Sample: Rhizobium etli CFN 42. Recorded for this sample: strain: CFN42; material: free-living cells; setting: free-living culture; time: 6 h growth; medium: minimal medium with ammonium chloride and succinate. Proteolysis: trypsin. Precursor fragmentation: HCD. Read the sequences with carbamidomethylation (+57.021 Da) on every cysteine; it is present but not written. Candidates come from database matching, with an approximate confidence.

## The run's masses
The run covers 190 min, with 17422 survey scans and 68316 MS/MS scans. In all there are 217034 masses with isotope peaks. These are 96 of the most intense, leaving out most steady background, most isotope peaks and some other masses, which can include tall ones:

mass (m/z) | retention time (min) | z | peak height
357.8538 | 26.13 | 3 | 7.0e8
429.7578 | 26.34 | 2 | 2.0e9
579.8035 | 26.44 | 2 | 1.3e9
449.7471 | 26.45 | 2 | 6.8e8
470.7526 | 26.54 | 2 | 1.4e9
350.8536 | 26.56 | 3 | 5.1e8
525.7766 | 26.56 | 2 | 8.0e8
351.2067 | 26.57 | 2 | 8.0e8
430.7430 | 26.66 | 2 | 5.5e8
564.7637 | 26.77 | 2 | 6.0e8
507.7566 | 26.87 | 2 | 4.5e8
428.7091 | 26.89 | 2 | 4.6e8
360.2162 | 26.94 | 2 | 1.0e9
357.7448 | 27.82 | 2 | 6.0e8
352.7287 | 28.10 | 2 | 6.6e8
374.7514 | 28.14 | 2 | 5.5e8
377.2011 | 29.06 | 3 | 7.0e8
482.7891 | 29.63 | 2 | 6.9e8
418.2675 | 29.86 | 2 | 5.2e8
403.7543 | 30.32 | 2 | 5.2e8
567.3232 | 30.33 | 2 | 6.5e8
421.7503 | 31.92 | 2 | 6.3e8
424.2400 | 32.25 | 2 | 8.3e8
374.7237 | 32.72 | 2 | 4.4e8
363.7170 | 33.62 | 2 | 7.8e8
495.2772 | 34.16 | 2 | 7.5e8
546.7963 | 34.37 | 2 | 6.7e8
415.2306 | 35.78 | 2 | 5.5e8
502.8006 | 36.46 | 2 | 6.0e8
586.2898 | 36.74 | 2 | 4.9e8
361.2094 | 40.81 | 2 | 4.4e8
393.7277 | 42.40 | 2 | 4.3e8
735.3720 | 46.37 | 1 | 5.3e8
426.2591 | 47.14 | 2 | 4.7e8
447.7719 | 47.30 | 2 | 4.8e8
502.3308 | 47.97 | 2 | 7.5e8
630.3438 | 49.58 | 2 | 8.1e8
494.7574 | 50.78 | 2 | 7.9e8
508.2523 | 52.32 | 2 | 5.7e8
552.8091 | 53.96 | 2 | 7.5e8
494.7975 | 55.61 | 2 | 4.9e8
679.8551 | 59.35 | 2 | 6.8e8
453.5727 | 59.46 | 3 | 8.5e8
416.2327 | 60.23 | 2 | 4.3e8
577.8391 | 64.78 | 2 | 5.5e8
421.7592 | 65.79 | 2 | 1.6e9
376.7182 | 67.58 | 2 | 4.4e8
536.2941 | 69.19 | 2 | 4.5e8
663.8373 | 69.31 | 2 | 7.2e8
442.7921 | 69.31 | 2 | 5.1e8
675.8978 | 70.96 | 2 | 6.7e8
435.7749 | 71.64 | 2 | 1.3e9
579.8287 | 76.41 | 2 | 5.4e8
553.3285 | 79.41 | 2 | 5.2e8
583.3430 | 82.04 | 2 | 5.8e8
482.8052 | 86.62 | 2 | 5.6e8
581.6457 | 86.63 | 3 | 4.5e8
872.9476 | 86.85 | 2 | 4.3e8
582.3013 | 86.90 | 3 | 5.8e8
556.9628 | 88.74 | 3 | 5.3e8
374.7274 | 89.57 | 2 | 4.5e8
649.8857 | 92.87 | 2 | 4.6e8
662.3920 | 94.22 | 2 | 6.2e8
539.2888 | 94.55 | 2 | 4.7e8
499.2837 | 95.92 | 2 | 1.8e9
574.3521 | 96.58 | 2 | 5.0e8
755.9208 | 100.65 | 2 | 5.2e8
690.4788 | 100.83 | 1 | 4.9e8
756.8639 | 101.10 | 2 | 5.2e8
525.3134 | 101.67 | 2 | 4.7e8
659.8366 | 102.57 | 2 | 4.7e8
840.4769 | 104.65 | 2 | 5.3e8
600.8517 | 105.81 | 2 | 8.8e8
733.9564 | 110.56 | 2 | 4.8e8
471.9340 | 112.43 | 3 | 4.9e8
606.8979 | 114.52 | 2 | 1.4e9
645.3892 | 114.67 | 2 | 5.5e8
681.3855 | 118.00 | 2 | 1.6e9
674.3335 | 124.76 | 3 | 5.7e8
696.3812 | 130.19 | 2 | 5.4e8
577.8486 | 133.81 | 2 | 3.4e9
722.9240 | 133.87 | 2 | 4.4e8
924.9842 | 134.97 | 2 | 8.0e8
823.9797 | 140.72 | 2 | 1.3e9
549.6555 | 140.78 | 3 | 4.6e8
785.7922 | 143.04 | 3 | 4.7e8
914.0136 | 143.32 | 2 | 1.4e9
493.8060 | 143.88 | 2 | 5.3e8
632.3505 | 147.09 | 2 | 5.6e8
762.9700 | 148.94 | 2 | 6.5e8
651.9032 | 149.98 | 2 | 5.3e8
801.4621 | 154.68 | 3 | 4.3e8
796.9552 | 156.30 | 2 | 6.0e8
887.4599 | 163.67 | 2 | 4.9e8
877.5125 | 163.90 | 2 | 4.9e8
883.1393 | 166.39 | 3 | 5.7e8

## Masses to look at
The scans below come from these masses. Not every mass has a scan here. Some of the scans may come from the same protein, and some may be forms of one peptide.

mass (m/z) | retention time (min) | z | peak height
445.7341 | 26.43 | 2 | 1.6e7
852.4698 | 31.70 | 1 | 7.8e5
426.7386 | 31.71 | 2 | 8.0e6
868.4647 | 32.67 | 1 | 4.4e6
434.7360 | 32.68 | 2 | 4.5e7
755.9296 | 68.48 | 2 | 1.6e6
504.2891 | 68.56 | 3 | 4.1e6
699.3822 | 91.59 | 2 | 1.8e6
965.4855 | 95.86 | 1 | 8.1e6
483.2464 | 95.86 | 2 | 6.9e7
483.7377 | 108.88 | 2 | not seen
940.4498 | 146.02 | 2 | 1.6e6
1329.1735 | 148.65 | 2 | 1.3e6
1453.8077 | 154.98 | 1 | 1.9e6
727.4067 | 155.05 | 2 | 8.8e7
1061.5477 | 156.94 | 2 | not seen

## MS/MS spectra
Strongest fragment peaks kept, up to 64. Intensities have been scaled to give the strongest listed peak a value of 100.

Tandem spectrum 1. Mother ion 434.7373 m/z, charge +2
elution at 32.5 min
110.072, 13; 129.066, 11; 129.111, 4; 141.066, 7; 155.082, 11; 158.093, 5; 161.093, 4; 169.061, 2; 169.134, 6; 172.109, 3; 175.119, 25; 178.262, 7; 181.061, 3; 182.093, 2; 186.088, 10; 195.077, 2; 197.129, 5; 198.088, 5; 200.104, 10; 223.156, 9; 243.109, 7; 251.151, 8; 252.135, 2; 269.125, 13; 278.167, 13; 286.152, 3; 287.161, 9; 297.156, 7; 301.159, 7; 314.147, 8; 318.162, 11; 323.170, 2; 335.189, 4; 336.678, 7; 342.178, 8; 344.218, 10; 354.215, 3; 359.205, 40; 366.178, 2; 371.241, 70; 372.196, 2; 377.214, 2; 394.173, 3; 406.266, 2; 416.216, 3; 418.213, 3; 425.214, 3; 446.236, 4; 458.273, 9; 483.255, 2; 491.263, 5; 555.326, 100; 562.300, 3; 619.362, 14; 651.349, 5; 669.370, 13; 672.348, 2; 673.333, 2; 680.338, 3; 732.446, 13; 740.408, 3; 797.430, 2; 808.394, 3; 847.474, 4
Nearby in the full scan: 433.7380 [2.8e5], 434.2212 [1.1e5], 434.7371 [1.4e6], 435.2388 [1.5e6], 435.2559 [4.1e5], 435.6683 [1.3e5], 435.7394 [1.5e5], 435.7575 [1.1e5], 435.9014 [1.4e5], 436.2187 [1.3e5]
Peak assignments: [(175.119, "y1 +R"), (359.205, "y3 +PS"), (458.273, "y4 +V"), (555.326, "y5 +P"), (278.167, "y5(2+)"), (669.370, "y6 +N"), (335.189, "y6(2+)"), (740.408, "y7 +A"), (797.430, "y8 +G"), (129.066, "b2 +AG"), (200.104, "b3 +A"), (314.147, "b4 +N"), (158.093, "y1-NH3"), (342.178, "y3-NH3"), (182.093, "b3-H2O"), (394.173, "b5-NH3"), (172.109, "a3"), (286.152, "a4"), (169.134, "PV-CO internal"), (186.088, "AN internal"), (197.129, "PV internal"), (243.109, "GAN internal")]
Proposed sequence: AGANPVPSR (confidence 0.99)
From: Cytochrome c oxidase subunit 2 (ctaC, Q2KBM3)

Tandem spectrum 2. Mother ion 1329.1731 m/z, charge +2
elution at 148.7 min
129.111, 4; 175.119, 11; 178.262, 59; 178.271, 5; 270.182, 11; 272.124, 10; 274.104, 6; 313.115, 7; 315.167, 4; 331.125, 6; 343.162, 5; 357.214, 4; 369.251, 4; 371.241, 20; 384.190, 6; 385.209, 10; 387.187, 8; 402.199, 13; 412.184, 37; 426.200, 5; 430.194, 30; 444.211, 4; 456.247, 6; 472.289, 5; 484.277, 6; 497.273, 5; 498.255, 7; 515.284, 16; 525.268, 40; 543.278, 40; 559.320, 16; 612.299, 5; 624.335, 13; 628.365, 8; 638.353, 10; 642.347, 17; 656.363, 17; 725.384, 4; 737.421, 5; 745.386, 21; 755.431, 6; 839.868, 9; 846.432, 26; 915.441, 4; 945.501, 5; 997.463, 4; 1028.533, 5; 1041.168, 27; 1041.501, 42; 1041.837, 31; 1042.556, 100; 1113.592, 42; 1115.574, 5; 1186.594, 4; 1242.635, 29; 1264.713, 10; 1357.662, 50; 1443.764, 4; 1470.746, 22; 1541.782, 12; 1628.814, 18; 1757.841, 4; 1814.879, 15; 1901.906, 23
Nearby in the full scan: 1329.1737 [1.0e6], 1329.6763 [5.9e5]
Peak assignments: none
Proposed sequence: none found
A peptide near this m/z would explain some peaks: ISADGVIVSGESAIDEAPVTGESTPVR (2+, m/z 1328.67): y1 175.119, y3 371.241, b4 387.187, b5 444.211, y4 472.289, b6 543.278, y5 559.320, b7 656.363, y7 745.386, b8 755.431, y8 846.432, y9 945.501, y10 1042.556, y11 1113.592, b13 1186.594, y12 1242.635, y13 1357.662, y14 1470.746, y15 1541.782, y16 1628.814, y18 1814.879, y19 1901.906

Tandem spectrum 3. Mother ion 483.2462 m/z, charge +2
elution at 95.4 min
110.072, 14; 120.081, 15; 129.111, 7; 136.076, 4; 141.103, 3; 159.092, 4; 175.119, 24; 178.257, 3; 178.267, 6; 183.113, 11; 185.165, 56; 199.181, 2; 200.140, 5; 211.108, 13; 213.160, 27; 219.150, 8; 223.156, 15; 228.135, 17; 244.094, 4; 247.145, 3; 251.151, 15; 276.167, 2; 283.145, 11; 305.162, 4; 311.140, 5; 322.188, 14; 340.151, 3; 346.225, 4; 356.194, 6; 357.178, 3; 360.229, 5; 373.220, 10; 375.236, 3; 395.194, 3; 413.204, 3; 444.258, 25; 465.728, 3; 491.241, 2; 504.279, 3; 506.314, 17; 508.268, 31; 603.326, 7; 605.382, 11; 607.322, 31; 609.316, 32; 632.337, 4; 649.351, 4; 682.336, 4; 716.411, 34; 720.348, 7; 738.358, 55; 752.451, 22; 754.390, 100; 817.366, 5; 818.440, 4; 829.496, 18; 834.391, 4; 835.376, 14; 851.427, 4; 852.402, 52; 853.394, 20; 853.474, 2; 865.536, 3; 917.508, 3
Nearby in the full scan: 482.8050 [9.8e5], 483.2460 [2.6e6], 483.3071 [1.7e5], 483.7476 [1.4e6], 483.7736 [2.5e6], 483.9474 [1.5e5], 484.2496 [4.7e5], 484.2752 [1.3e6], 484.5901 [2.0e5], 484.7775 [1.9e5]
Peak assignments: [(175.119, "y1 +R"), (322.188, "y2 +F"), (508.268, "y3 +W"), (609.316, "y4 +T"), (305.162, "y4(2+)"), (738.358, "y5 +E"), (852.402, "y6 +N"), (228.135, "b2 +LN"), (357.178, "b3 +E"), (491.241, "y3-NH3"), (720.348, "y5-H2O"), (834.391, "y6-H2O"), (835.376, "y6-NH3"), (211.108, "b2-NH3"), (340.151, "b3-NH3"), (200.140, "a2"), (120.081, "imm(F)"), (159.092, "imm(W)")]
Proposed sequence: LNETWFR (confidence 0.99)
From: Cytochrome c oxidase subunit 2 (ctaC, Q2KBM3)

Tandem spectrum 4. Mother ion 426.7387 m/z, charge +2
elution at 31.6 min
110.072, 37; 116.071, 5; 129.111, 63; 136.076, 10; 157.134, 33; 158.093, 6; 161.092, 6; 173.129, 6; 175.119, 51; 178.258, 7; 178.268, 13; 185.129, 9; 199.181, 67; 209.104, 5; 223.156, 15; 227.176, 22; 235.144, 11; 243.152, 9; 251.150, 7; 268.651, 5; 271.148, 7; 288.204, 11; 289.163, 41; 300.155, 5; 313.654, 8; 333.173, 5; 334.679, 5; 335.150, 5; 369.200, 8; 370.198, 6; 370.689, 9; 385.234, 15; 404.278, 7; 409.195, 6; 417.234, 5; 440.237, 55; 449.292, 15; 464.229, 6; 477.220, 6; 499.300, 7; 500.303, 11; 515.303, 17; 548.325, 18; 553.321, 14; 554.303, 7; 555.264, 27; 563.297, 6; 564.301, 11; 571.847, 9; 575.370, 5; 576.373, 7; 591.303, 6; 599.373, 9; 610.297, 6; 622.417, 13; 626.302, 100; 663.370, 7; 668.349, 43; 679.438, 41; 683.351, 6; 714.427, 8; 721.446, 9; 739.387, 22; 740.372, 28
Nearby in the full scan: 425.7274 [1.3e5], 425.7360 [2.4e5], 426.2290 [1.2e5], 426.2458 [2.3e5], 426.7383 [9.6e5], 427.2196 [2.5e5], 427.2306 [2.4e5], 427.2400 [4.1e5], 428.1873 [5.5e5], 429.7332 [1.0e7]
Peak assignments: [(175.119, "y1 +R"), (369.200, "y3 +GH"), (440.237, "y4 +A"), (555.264, "y5 +D"), (626.302, "y6 +A"), (313.654, "y6(2+)"), (739.387, "y7 +L"), (370.198, "y7(2+)"), (227.176, "b2 +LL"), (158.093, "y1-NH3"), (199.181, "a2"), (300.155, "LAD internal"), (110.072, "imm(H)")]
Proposed sequence: LLADAGHR (confidence 0.99)
From: Methionyl-tRNA formyltransferase (fmt, Q2KD50)

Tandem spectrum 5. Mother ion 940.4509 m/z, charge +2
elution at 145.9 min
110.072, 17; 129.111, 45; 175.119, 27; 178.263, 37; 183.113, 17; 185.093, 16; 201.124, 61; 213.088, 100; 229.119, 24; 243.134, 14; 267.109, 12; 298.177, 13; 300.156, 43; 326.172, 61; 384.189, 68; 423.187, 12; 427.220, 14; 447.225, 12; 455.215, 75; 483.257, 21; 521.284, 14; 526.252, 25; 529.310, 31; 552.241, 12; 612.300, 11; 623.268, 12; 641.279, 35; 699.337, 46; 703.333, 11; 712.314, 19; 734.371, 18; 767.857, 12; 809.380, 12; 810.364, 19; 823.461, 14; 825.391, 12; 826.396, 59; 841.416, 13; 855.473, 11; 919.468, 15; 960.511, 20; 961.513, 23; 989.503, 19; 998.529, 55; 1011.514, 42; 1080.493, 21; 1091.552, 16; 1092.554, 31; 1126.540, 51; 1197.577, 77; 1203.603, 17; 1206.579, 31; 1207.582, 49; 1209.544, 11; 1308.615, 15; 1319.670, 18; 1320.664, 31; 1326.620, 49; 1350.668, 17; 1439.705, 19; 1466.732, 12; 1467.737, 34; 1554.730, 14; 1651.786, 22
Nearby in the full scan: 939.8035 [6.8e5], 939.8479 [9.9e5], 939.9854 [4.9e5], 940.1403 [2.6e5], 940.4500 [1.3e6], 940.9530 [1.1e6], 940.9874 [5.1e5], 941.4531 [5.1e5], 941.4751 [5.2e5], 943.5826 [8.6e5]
Peak assignments: [(384.189, "y3 +HEV"), (483.257, "y4 +V"), (612.300, "y5 +E"), (699.337, "y6 +S"), (1011.514, "y9 +ALQ"), (1126.540, "y10 +D"), (1197.577, "y11 +A"), (1326.620, "y12 +E"), (1439.705, "y13 +L"), (1554.730, "y14 +D"), (1651.786, "y15 +P"), (826.396, "y15(2+)"), (229.119, "b2 +EV"), (326.172, "b3 +P"), (809.380, "y7-H2O"), (810.364, "y7-NH3"), (1308.615, "y12-H2O"), (423.187, "b4-H2O"), (201.124, "a2"), (298.177, "a3"), (185.093, "PD-CO internal"), (213.088, "PD internal"), (243.134, "LE internal"), (267.109, "HE internal"), (300.156, "DAL internal"), (455.215, "PDLE internal"), (526.252, "PDLEA internal"), (641.279, "PDLEAD internal"), (110.072, "imm(H)")]
Proposed sequence: EVPDLEADALQSEVHEV (confidence 0.99)
From: Branched-chain amino acid permease (Azaleucine resistance) protein (RHE_CH02825, Q2K6E3)

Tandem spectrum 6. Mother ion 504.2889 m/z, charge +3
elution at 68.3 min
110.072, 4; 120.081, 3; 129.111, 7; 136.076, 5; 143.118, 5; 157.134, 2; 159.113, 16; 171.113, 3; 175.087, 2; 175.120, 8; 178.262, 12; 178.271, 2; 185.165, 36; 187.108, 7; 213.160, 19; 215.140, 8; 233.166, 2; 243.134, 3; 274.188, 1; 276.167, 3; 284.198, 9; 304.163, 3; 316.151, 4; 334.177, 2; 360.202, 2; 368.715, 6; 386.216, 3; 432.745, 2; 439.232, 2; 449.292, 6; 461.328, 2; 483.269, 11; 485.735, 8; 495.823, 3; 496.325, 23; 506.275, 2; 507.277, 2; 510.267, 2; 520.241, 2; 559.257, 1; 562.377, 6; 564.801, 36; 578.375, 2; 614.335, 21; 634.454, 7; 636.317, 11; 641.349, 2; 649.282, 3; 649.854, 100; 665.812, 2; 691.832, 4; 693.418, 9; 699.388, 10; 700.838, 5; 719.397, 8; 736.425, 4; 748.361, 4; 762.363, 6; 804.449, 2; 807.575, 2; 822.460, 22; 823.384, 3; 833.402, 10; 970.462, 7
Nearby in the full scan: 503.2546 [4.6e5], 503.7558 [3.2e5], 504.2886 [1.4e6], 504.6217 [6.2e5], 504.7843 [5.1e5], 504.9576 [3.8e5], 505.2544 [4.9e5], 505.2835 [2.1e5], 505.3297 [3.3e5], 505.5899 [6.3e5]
Peak assignments: [(175.120, "y1 +R"), (386.216, "y4 +PGG"), (736.425, "y7 +PPR"), (368.715, "y7(2+)"), (432.745, "y8(2+) +Q"), (483.269, "y9(2+) +T"), (564.801, "y10(2+) +Y"), (614.335, "y11(2+) +V"), (649.854, "y12(2+) +A"), (699.388, "y13(2+) +V"), (213.160, "b2 +IV"), (284.198, "b3 +A"), (719.397, "y7-NH3"), (360.202, "y7-NH3(2+)"), (185.165, "a2"), (143.118, "VA-CO internal"), (171.113, "VA internal"), (334.177, "AVY internal"), (136.076, "imm(Y)")]
Proposed sequence: IVAVYTQPPRPGGR (confidence 0.99)
From: Methionyl-tRNA formyltransferase (fmt, Q2KD50)

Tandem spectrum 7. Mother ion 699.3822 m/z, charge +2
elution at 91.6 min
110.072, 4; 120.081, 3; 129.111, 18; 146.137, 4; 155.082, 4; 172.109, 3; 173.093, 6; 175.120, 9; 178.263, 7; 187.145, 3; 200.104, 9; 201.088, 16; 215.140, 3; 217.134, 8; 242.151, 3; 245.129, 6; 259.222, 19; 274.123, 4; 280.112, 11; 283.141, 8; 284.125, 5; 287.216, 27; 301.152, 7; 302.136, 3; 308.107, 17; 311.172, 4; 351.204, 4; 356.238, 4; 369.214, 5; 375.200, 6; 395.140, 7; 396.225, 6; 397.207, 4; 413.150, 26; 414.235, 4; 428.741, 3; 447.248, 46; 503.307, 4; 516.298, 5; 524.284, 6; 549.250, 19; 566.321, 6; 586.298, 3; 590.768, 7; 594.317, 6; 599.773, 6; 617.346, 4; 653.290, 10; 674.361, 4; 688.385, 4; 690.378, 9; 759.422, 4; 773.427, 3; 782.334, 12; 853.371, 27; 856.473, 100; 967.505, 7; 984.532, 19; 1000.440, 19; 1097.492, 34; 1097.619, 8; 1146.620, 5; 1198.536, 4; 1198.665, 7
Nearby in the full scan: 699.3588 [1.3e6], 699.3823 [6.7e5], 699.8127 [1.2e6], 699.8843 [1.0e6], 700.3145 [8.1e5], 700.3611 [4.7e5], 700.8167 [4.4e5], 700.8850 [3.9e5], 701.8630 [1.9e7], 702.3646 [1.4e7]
Peak assignments: [(175.120, "y1 +R"), (516.298, "y4 +PIM"), (617.346, "y5 +T"), (688.385, "y6 +A"), (759.422, "y7 +A"), (856.473, "y8 +P"), (428.741, "y8(2+)"), (984.532, "y9 +Q"), (1097.619, "y10 +L"), (1198.665, "y11 +T"), (200.104, "b2 +QA"), (301.152, "b3 +T"), (414.235, "b4 +L"), (967.505, "y9-NH3"), (283.141, "b3-H2O"), (284.125, "b3-NH3"), (396.225, "b4-H2O"), (397.207, "b4-NH3"), (524.284, "b5-H2O"), (172.109, "a2"), (690.378, "p-H2O(2+)")]
Proposed sequence: QATLQPAATPIMR (confidence 0.99)
From: Cytochrome c oxidase subunit 2 (ctaC, Q2KBM3)

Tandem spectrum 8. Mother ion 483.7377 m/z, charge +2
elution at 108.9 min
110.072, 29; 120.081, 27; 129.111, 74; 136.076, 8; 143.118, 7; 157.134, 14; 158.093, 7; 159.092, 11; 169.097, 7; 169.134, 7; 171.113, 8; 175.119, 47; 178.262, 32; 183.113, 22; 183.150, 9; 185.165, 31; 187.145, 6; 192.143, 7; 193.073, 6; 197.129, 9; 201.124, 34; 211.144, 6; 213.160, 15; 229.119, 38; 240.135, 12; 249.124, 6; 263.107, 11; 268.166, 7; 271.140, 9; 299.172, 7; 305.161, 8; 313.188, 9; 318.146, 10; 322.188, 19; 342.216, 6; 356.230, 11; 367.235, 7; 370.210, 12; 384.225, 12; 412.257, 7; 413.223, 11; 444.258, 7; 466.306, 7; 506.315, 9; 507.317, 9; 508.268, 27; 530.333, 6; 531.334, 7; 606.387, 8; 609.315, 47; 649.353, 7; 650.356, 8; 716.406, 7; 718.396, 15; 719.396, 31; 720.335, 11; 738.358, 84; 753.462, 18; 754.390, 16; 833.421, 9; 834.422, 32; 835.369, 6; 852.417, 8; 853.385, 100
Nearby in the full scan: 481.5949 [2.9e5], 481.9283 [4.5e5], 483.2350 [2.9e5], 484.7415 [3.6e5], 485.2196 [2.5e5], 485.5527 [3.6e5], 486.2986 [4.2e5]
Relative to scan 3, this peptide measures about 0.98 Da heavier. Shared peaks include that scan's y1, y2, y3, y4, y4(2+) and y5. Shifted by that mass: scan 3's b2 to 229.119, y6 to 853.385.
Peak assignments: [(175.119, "y1 +R"), (322.188, "y2 +F"), (508.268, "y3 +W"), (609.315, "y4 +T"), (305.161, "y4(2+)"), (738.358, "y5 +E"), (853.385, "y6 +N[Deamidated]"), (229.119, "b2 +LN[Deamidated]"), (158.093, "y1-NH3"), (835.369, "y6-H2O"), (201.124, "a2"), (120.081, "imm(F)"), (159.092, "imm(W)")]
Proposed sequence: LN[Deamidated]ETWFR (confidence 0.99)
From: Cytochrome c oxidase subunit 2 (ctaC, Q2KBM3)

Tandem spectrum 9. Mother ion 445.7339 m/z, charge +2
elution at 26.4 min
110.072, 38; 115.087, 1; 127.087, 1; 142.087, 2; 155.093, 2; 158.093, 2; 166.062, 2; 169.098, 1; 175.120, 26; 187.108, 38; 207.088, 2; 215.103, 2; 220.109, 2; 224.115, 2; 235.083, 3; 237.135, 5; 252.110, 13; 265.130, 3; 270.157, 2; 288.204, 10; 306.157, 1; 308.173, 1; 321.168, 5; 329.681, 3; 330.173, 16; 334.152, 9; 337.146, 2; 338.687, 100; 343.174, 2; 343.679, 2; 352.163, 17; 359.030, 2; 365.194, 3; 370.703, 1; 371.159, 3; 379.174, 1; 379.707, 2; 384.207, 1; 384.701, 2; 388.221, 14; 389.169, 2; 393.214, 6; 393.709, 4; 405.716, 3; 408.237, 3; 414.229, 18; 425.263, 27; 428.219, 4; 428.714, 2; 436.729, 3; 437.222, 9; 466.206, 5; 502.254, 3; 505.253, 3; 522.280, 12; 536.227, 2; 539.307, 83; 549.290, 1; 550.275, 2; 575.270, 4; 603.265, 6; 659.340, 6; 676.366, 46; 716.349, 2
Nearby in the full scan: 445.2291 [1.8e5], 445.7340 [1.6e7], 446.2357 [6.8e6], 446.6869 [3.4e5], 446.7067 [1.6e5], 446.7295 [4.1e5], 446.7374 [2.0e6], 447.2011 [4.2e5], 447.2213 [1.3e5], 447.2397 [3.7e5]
Peak assignments: [(175.120, "y1 +R"), (288.204, "y2 +I"), (425.263, "y3 +H"), (539.307, "y4 +N"), (270.157, "y4(2+)"), (676.366, "y5 +H"), (338.687, "y5(2+)"), (388.221, "y6(2+) +V"), (215.103, "b2 +DV"), (352.163, "b3 +H"), (466.206, "b4 +N"), (603.265, "b5 +H"), (716.349, "b6 +I"), (158.093, "y1-NH3"), (408.237, "y3-NH3"), (522.280, "y4-NH3"), (659.340, "y5-NH3"), (330.173, "y5-NH3(2+)"), (379.707, "y6-NH3(2+)"), (334.152, "b3-H2O"), (187.108, "a2"), (575.270, "a5"), (436.729, "p-H2O(2+)"), (437.222, "p-NH3(2+)"), (224.115, "HN-CO internal"), (237.135, "VH internal"), (252.110, "HN internal"), (365.194, "NHI internal"), (389.169, "HNH internal"), (502.254, "HNHI internal"), (110.072, "imm(H)")]
Proposed sequence: DVHNHIR (confidence 0.99)
From: Methionyl-tRNA formyltransferase (fmt, Q2KD50)

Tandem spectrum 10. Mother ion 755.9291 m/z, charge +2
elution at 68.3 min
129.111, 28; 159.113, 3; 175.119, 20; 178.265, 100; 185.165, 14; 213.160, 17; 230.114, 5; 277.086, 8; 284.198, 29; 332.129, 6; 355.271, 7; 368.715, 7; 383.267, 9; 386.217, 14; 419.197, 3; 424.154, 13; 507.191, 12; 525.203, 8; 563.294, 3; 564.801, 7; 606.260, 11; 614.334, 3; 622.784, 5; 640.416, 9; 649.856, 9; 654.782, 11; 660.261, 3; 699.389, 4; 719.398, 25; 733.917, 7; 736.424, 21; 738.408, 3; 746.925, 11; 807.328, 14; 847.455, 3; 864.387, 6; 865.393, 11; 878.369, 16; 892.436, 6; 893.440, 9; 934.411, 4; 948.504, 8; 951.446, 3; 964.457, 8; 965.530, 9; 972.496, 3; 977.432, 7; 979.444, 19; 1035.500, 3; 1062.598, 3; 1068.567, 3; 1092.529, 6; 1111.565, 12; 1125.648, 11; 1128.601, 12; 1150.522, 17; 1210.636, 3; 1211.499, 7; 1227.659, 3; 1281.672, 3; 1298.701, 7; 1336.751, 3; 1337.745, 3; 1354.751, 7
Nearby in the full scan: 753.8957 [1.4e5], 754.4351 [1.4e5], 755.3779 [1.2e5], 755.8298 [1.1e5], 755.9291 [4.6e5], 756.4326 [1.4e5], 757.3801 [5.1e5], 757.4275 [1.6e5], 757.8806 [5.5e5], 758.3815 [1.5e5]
Same neutral mass as scan 6, at another charge and at about the same time. The peaks in common include that scan's y1, y4, y7, y7(2+), y10(2+), y11(2+), y12(2+) and y13(2+).
Peak assignments: [(175.119, "y1 +R"), (386.217, "y4 +PGG"), (736.424, "y7 +PPR"), (368.715, "y7(2+)"), (965.530, "y9 +TQ"), (1128.601, "y10 +Y"), (564.801, "y10(2+)"), (1227.659, "y11 +V"), (614.334, "y11(2+)"), (1298.701, "y12 +A"), (649.856, "y12(2+)"), (699.389, "y13(2+) +V"), (213.160, "b2 +IV"), (284.198, "b3 +A"), (383.267, "b4 +V"), (1125.648, "b10"), (1336.751, "b13 +PGG"), (719.398, "y7-NH3"), (847.455, "y8-NH3"), (948.504, "y9-NH3"), (1111.565, "y10-NH3"), (1210.636, "y11-NH3"), (1281.672, "y12-NH3"), (185.165, "a2"), (355.271, "a4"), (746.925, "p-H2O(2+)"), (1337.745, "b13 isotope")]
Proposed sequence: IVAVYTQPPRPGGR (confidence 0.99)
From: Methionyl-tRNA formyltransferase (fmt, Q2KD50)

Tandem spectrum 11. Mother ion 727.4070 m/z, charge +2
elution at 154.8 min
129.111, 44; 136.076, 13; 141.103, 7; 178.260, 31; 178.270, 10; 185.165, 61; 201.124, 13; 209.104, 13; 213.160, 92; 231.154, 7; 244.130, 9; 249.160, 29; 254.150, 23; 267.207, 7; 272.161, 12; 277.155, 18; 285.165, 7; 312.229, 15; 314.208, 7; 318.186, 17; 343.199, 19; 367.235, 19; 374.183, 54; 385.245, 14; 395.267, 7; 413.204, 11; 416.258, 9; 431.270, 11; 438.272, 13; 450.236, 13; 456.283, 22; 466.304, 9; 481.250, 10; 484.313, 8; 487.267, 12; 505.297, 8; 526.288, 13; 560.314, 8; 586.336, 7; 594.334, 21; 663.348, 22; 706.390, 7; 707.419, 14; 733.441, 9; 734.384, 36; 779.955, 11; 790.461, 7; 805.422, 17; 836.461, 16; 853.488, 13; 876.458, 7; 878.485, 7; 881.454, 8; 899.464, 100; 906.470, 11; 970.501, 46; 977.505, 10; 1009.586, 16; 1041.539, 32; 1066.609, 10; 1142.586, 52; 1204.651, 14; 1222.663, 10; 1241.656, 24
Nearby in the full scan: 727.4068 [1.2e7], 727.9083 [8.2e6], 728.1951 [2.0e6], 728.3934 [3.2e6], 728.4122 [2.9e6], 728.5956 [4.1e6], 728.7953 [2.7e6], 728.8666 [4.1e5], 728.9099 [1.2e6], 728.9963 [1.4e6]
Peak assignments: [(374.183, "y3 +HAF"), (487.267, "y4 +I"), (586.336, "y5 +V"), (899.464, "y8 +PTD"), (450.236, "y8(2+)"), (970.501, "y9 +A"), (1041.539, "y10 +A"), (1142.586, "y11 +T"), (1241.656, "y12 +V"), (213.160, "b2 +VL"), (312.229, "b3 +V"), (484.313, "b5 +TA"), (881.454, "y8-H2O"), (395.267, "b4-H2O"), (466.304, "b5-H2O"), (185.165, "a2"), (201.124, "VT internal"), (209.104, "HA internal"), (244.130, "TAA internal"), (254.150, "VTA-H2O internal"), (272.161, "VTA internal"), (314.208, "LVT internal"), (343.199, "VTAA internal"), (385.245, "LVTA internal"), (413.204, "PTDV internal"), (526.288, "PTDVI internal"), (663.348, "PTDVIH internal")]
Proposed sequence: VLVTAAPTDVIHAF (confidence 0.99)
From: Cytochrome c oxidase subunit 2 (ctaC, Q2KBM3)

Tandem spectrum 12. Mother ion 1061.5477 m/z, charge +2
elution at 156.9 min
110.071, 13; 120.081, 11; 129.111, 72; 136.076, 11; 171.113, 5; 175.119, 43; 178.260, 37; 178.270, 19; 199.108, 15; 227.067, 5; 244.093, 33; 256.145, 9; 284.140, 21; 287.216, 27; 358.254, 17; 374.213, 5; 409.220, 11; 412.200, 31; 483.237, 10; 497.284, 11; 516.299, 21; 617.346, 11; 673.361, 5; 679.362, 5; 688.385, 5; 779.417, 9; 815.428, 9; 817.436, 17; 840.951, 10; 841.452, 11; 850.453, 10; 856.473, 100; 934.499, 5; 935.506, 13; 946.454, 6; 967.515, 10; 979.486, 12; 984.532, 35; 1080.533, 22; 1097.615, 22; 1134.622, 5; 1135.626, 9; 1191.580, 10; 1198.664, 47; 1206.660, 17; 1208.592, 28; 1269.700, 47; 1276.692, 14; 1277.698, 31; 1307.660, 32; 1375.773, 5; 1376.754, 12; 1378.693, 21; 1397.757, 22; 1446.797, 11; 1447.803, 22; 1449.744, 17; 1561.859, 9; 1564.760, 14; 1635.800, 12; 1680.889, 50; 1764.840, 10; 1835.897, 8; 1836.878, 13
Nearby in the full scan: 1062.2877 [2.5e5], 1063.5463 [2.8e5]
Relative to scan 7, the neutral mass is about 724.33 Da heavier. Shared peaks include scan 7's y1, y4, y5, y6, y8, y9, y10 and y11.
Peak assignments: [(175.119, "y1 +R"), (516.299, "y4 +PIM"), (617.346, "y5 +T"), (688.385, "y6 +A"), (856.473, "y8 +PA"), (984.532, "y9 +Q"), (1097.615, "y10 +L"), (1198.664, "y11 +T"), (1269.700, "y12 +A"), (1397.757, "y13 +Q"), (1680.889, "y15 +PW"), (840.951, "y15(2+)"), (244.093, "b2 +DQ"), (227.067, "b2-NH3"), (412.200, "PWQ internal"), (483.237, "PWQA internal"), (841.452, "y15(2+) isotope")]
Proposed sequence: DQPTPWQATLQPAATPIMR (confidence 0.90)
From: Cytochrome c oxidase subunit 2 (ctaC, Q2KBM3)

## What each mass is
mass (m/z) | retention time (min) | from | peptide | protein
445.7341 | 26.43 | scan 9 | DVHNHIR | fmt
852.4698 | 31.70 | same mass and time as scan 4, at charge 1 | LLADAGHR | fmt
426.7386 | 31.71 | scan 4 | LLADAGHR | fmt
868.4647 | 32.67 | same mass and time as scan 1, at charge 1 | AGANPVPSR | ctaC
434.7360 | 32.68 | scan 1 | AGANPVPSR | ctaC
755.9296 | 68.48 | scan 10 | IVAVYTQPPRPGGR | fmt
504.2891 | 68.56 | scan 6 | IVAVYTQPPRPGGR | fmt
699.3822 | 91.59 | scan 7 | QATLQPAATPIMR | ctaC
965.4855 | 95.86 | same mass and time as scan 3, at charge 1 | LNETWFR | ctaC
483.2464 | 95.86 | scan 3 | LNETWFR | ctaC
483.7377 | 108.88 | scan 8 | LN[Deamidated]ETWFR | ctaC
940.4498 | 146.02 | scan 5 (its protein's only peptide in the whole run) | EVPDLEADALQSEVHEV | Branched-chain amino acid permease (Azaleucine resistance) protein (Q2K6E3) (rests on one peptide)
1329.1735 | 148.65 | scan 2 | not assigned | -
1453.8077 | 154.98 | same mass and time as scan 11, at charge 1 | VLVTAAPTDVIHAF | ctaC
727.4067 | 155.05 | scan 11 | VLVTAAPTDVIHAF | ctaC
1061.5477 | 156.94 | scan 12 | DQPTPWQATLQPAATPIMR | ctaC

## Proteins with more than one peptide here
- Scans 1, 3, 7, 8, 11 and 12: 5 peptides of Cytochrome c oxidase subunit 2 (ctaC, Q2KBM3). These scans cover residues 23-41, 74-82, 190-203 and 219-225 of its 294 residues.
- Scans 4, 6, 9 and 10: 3 peptides of Methionyl-tRNA formyltransferase (fmt, Q2KD50). These scans cover residues 20-41 and 222-228 of its 311 residues.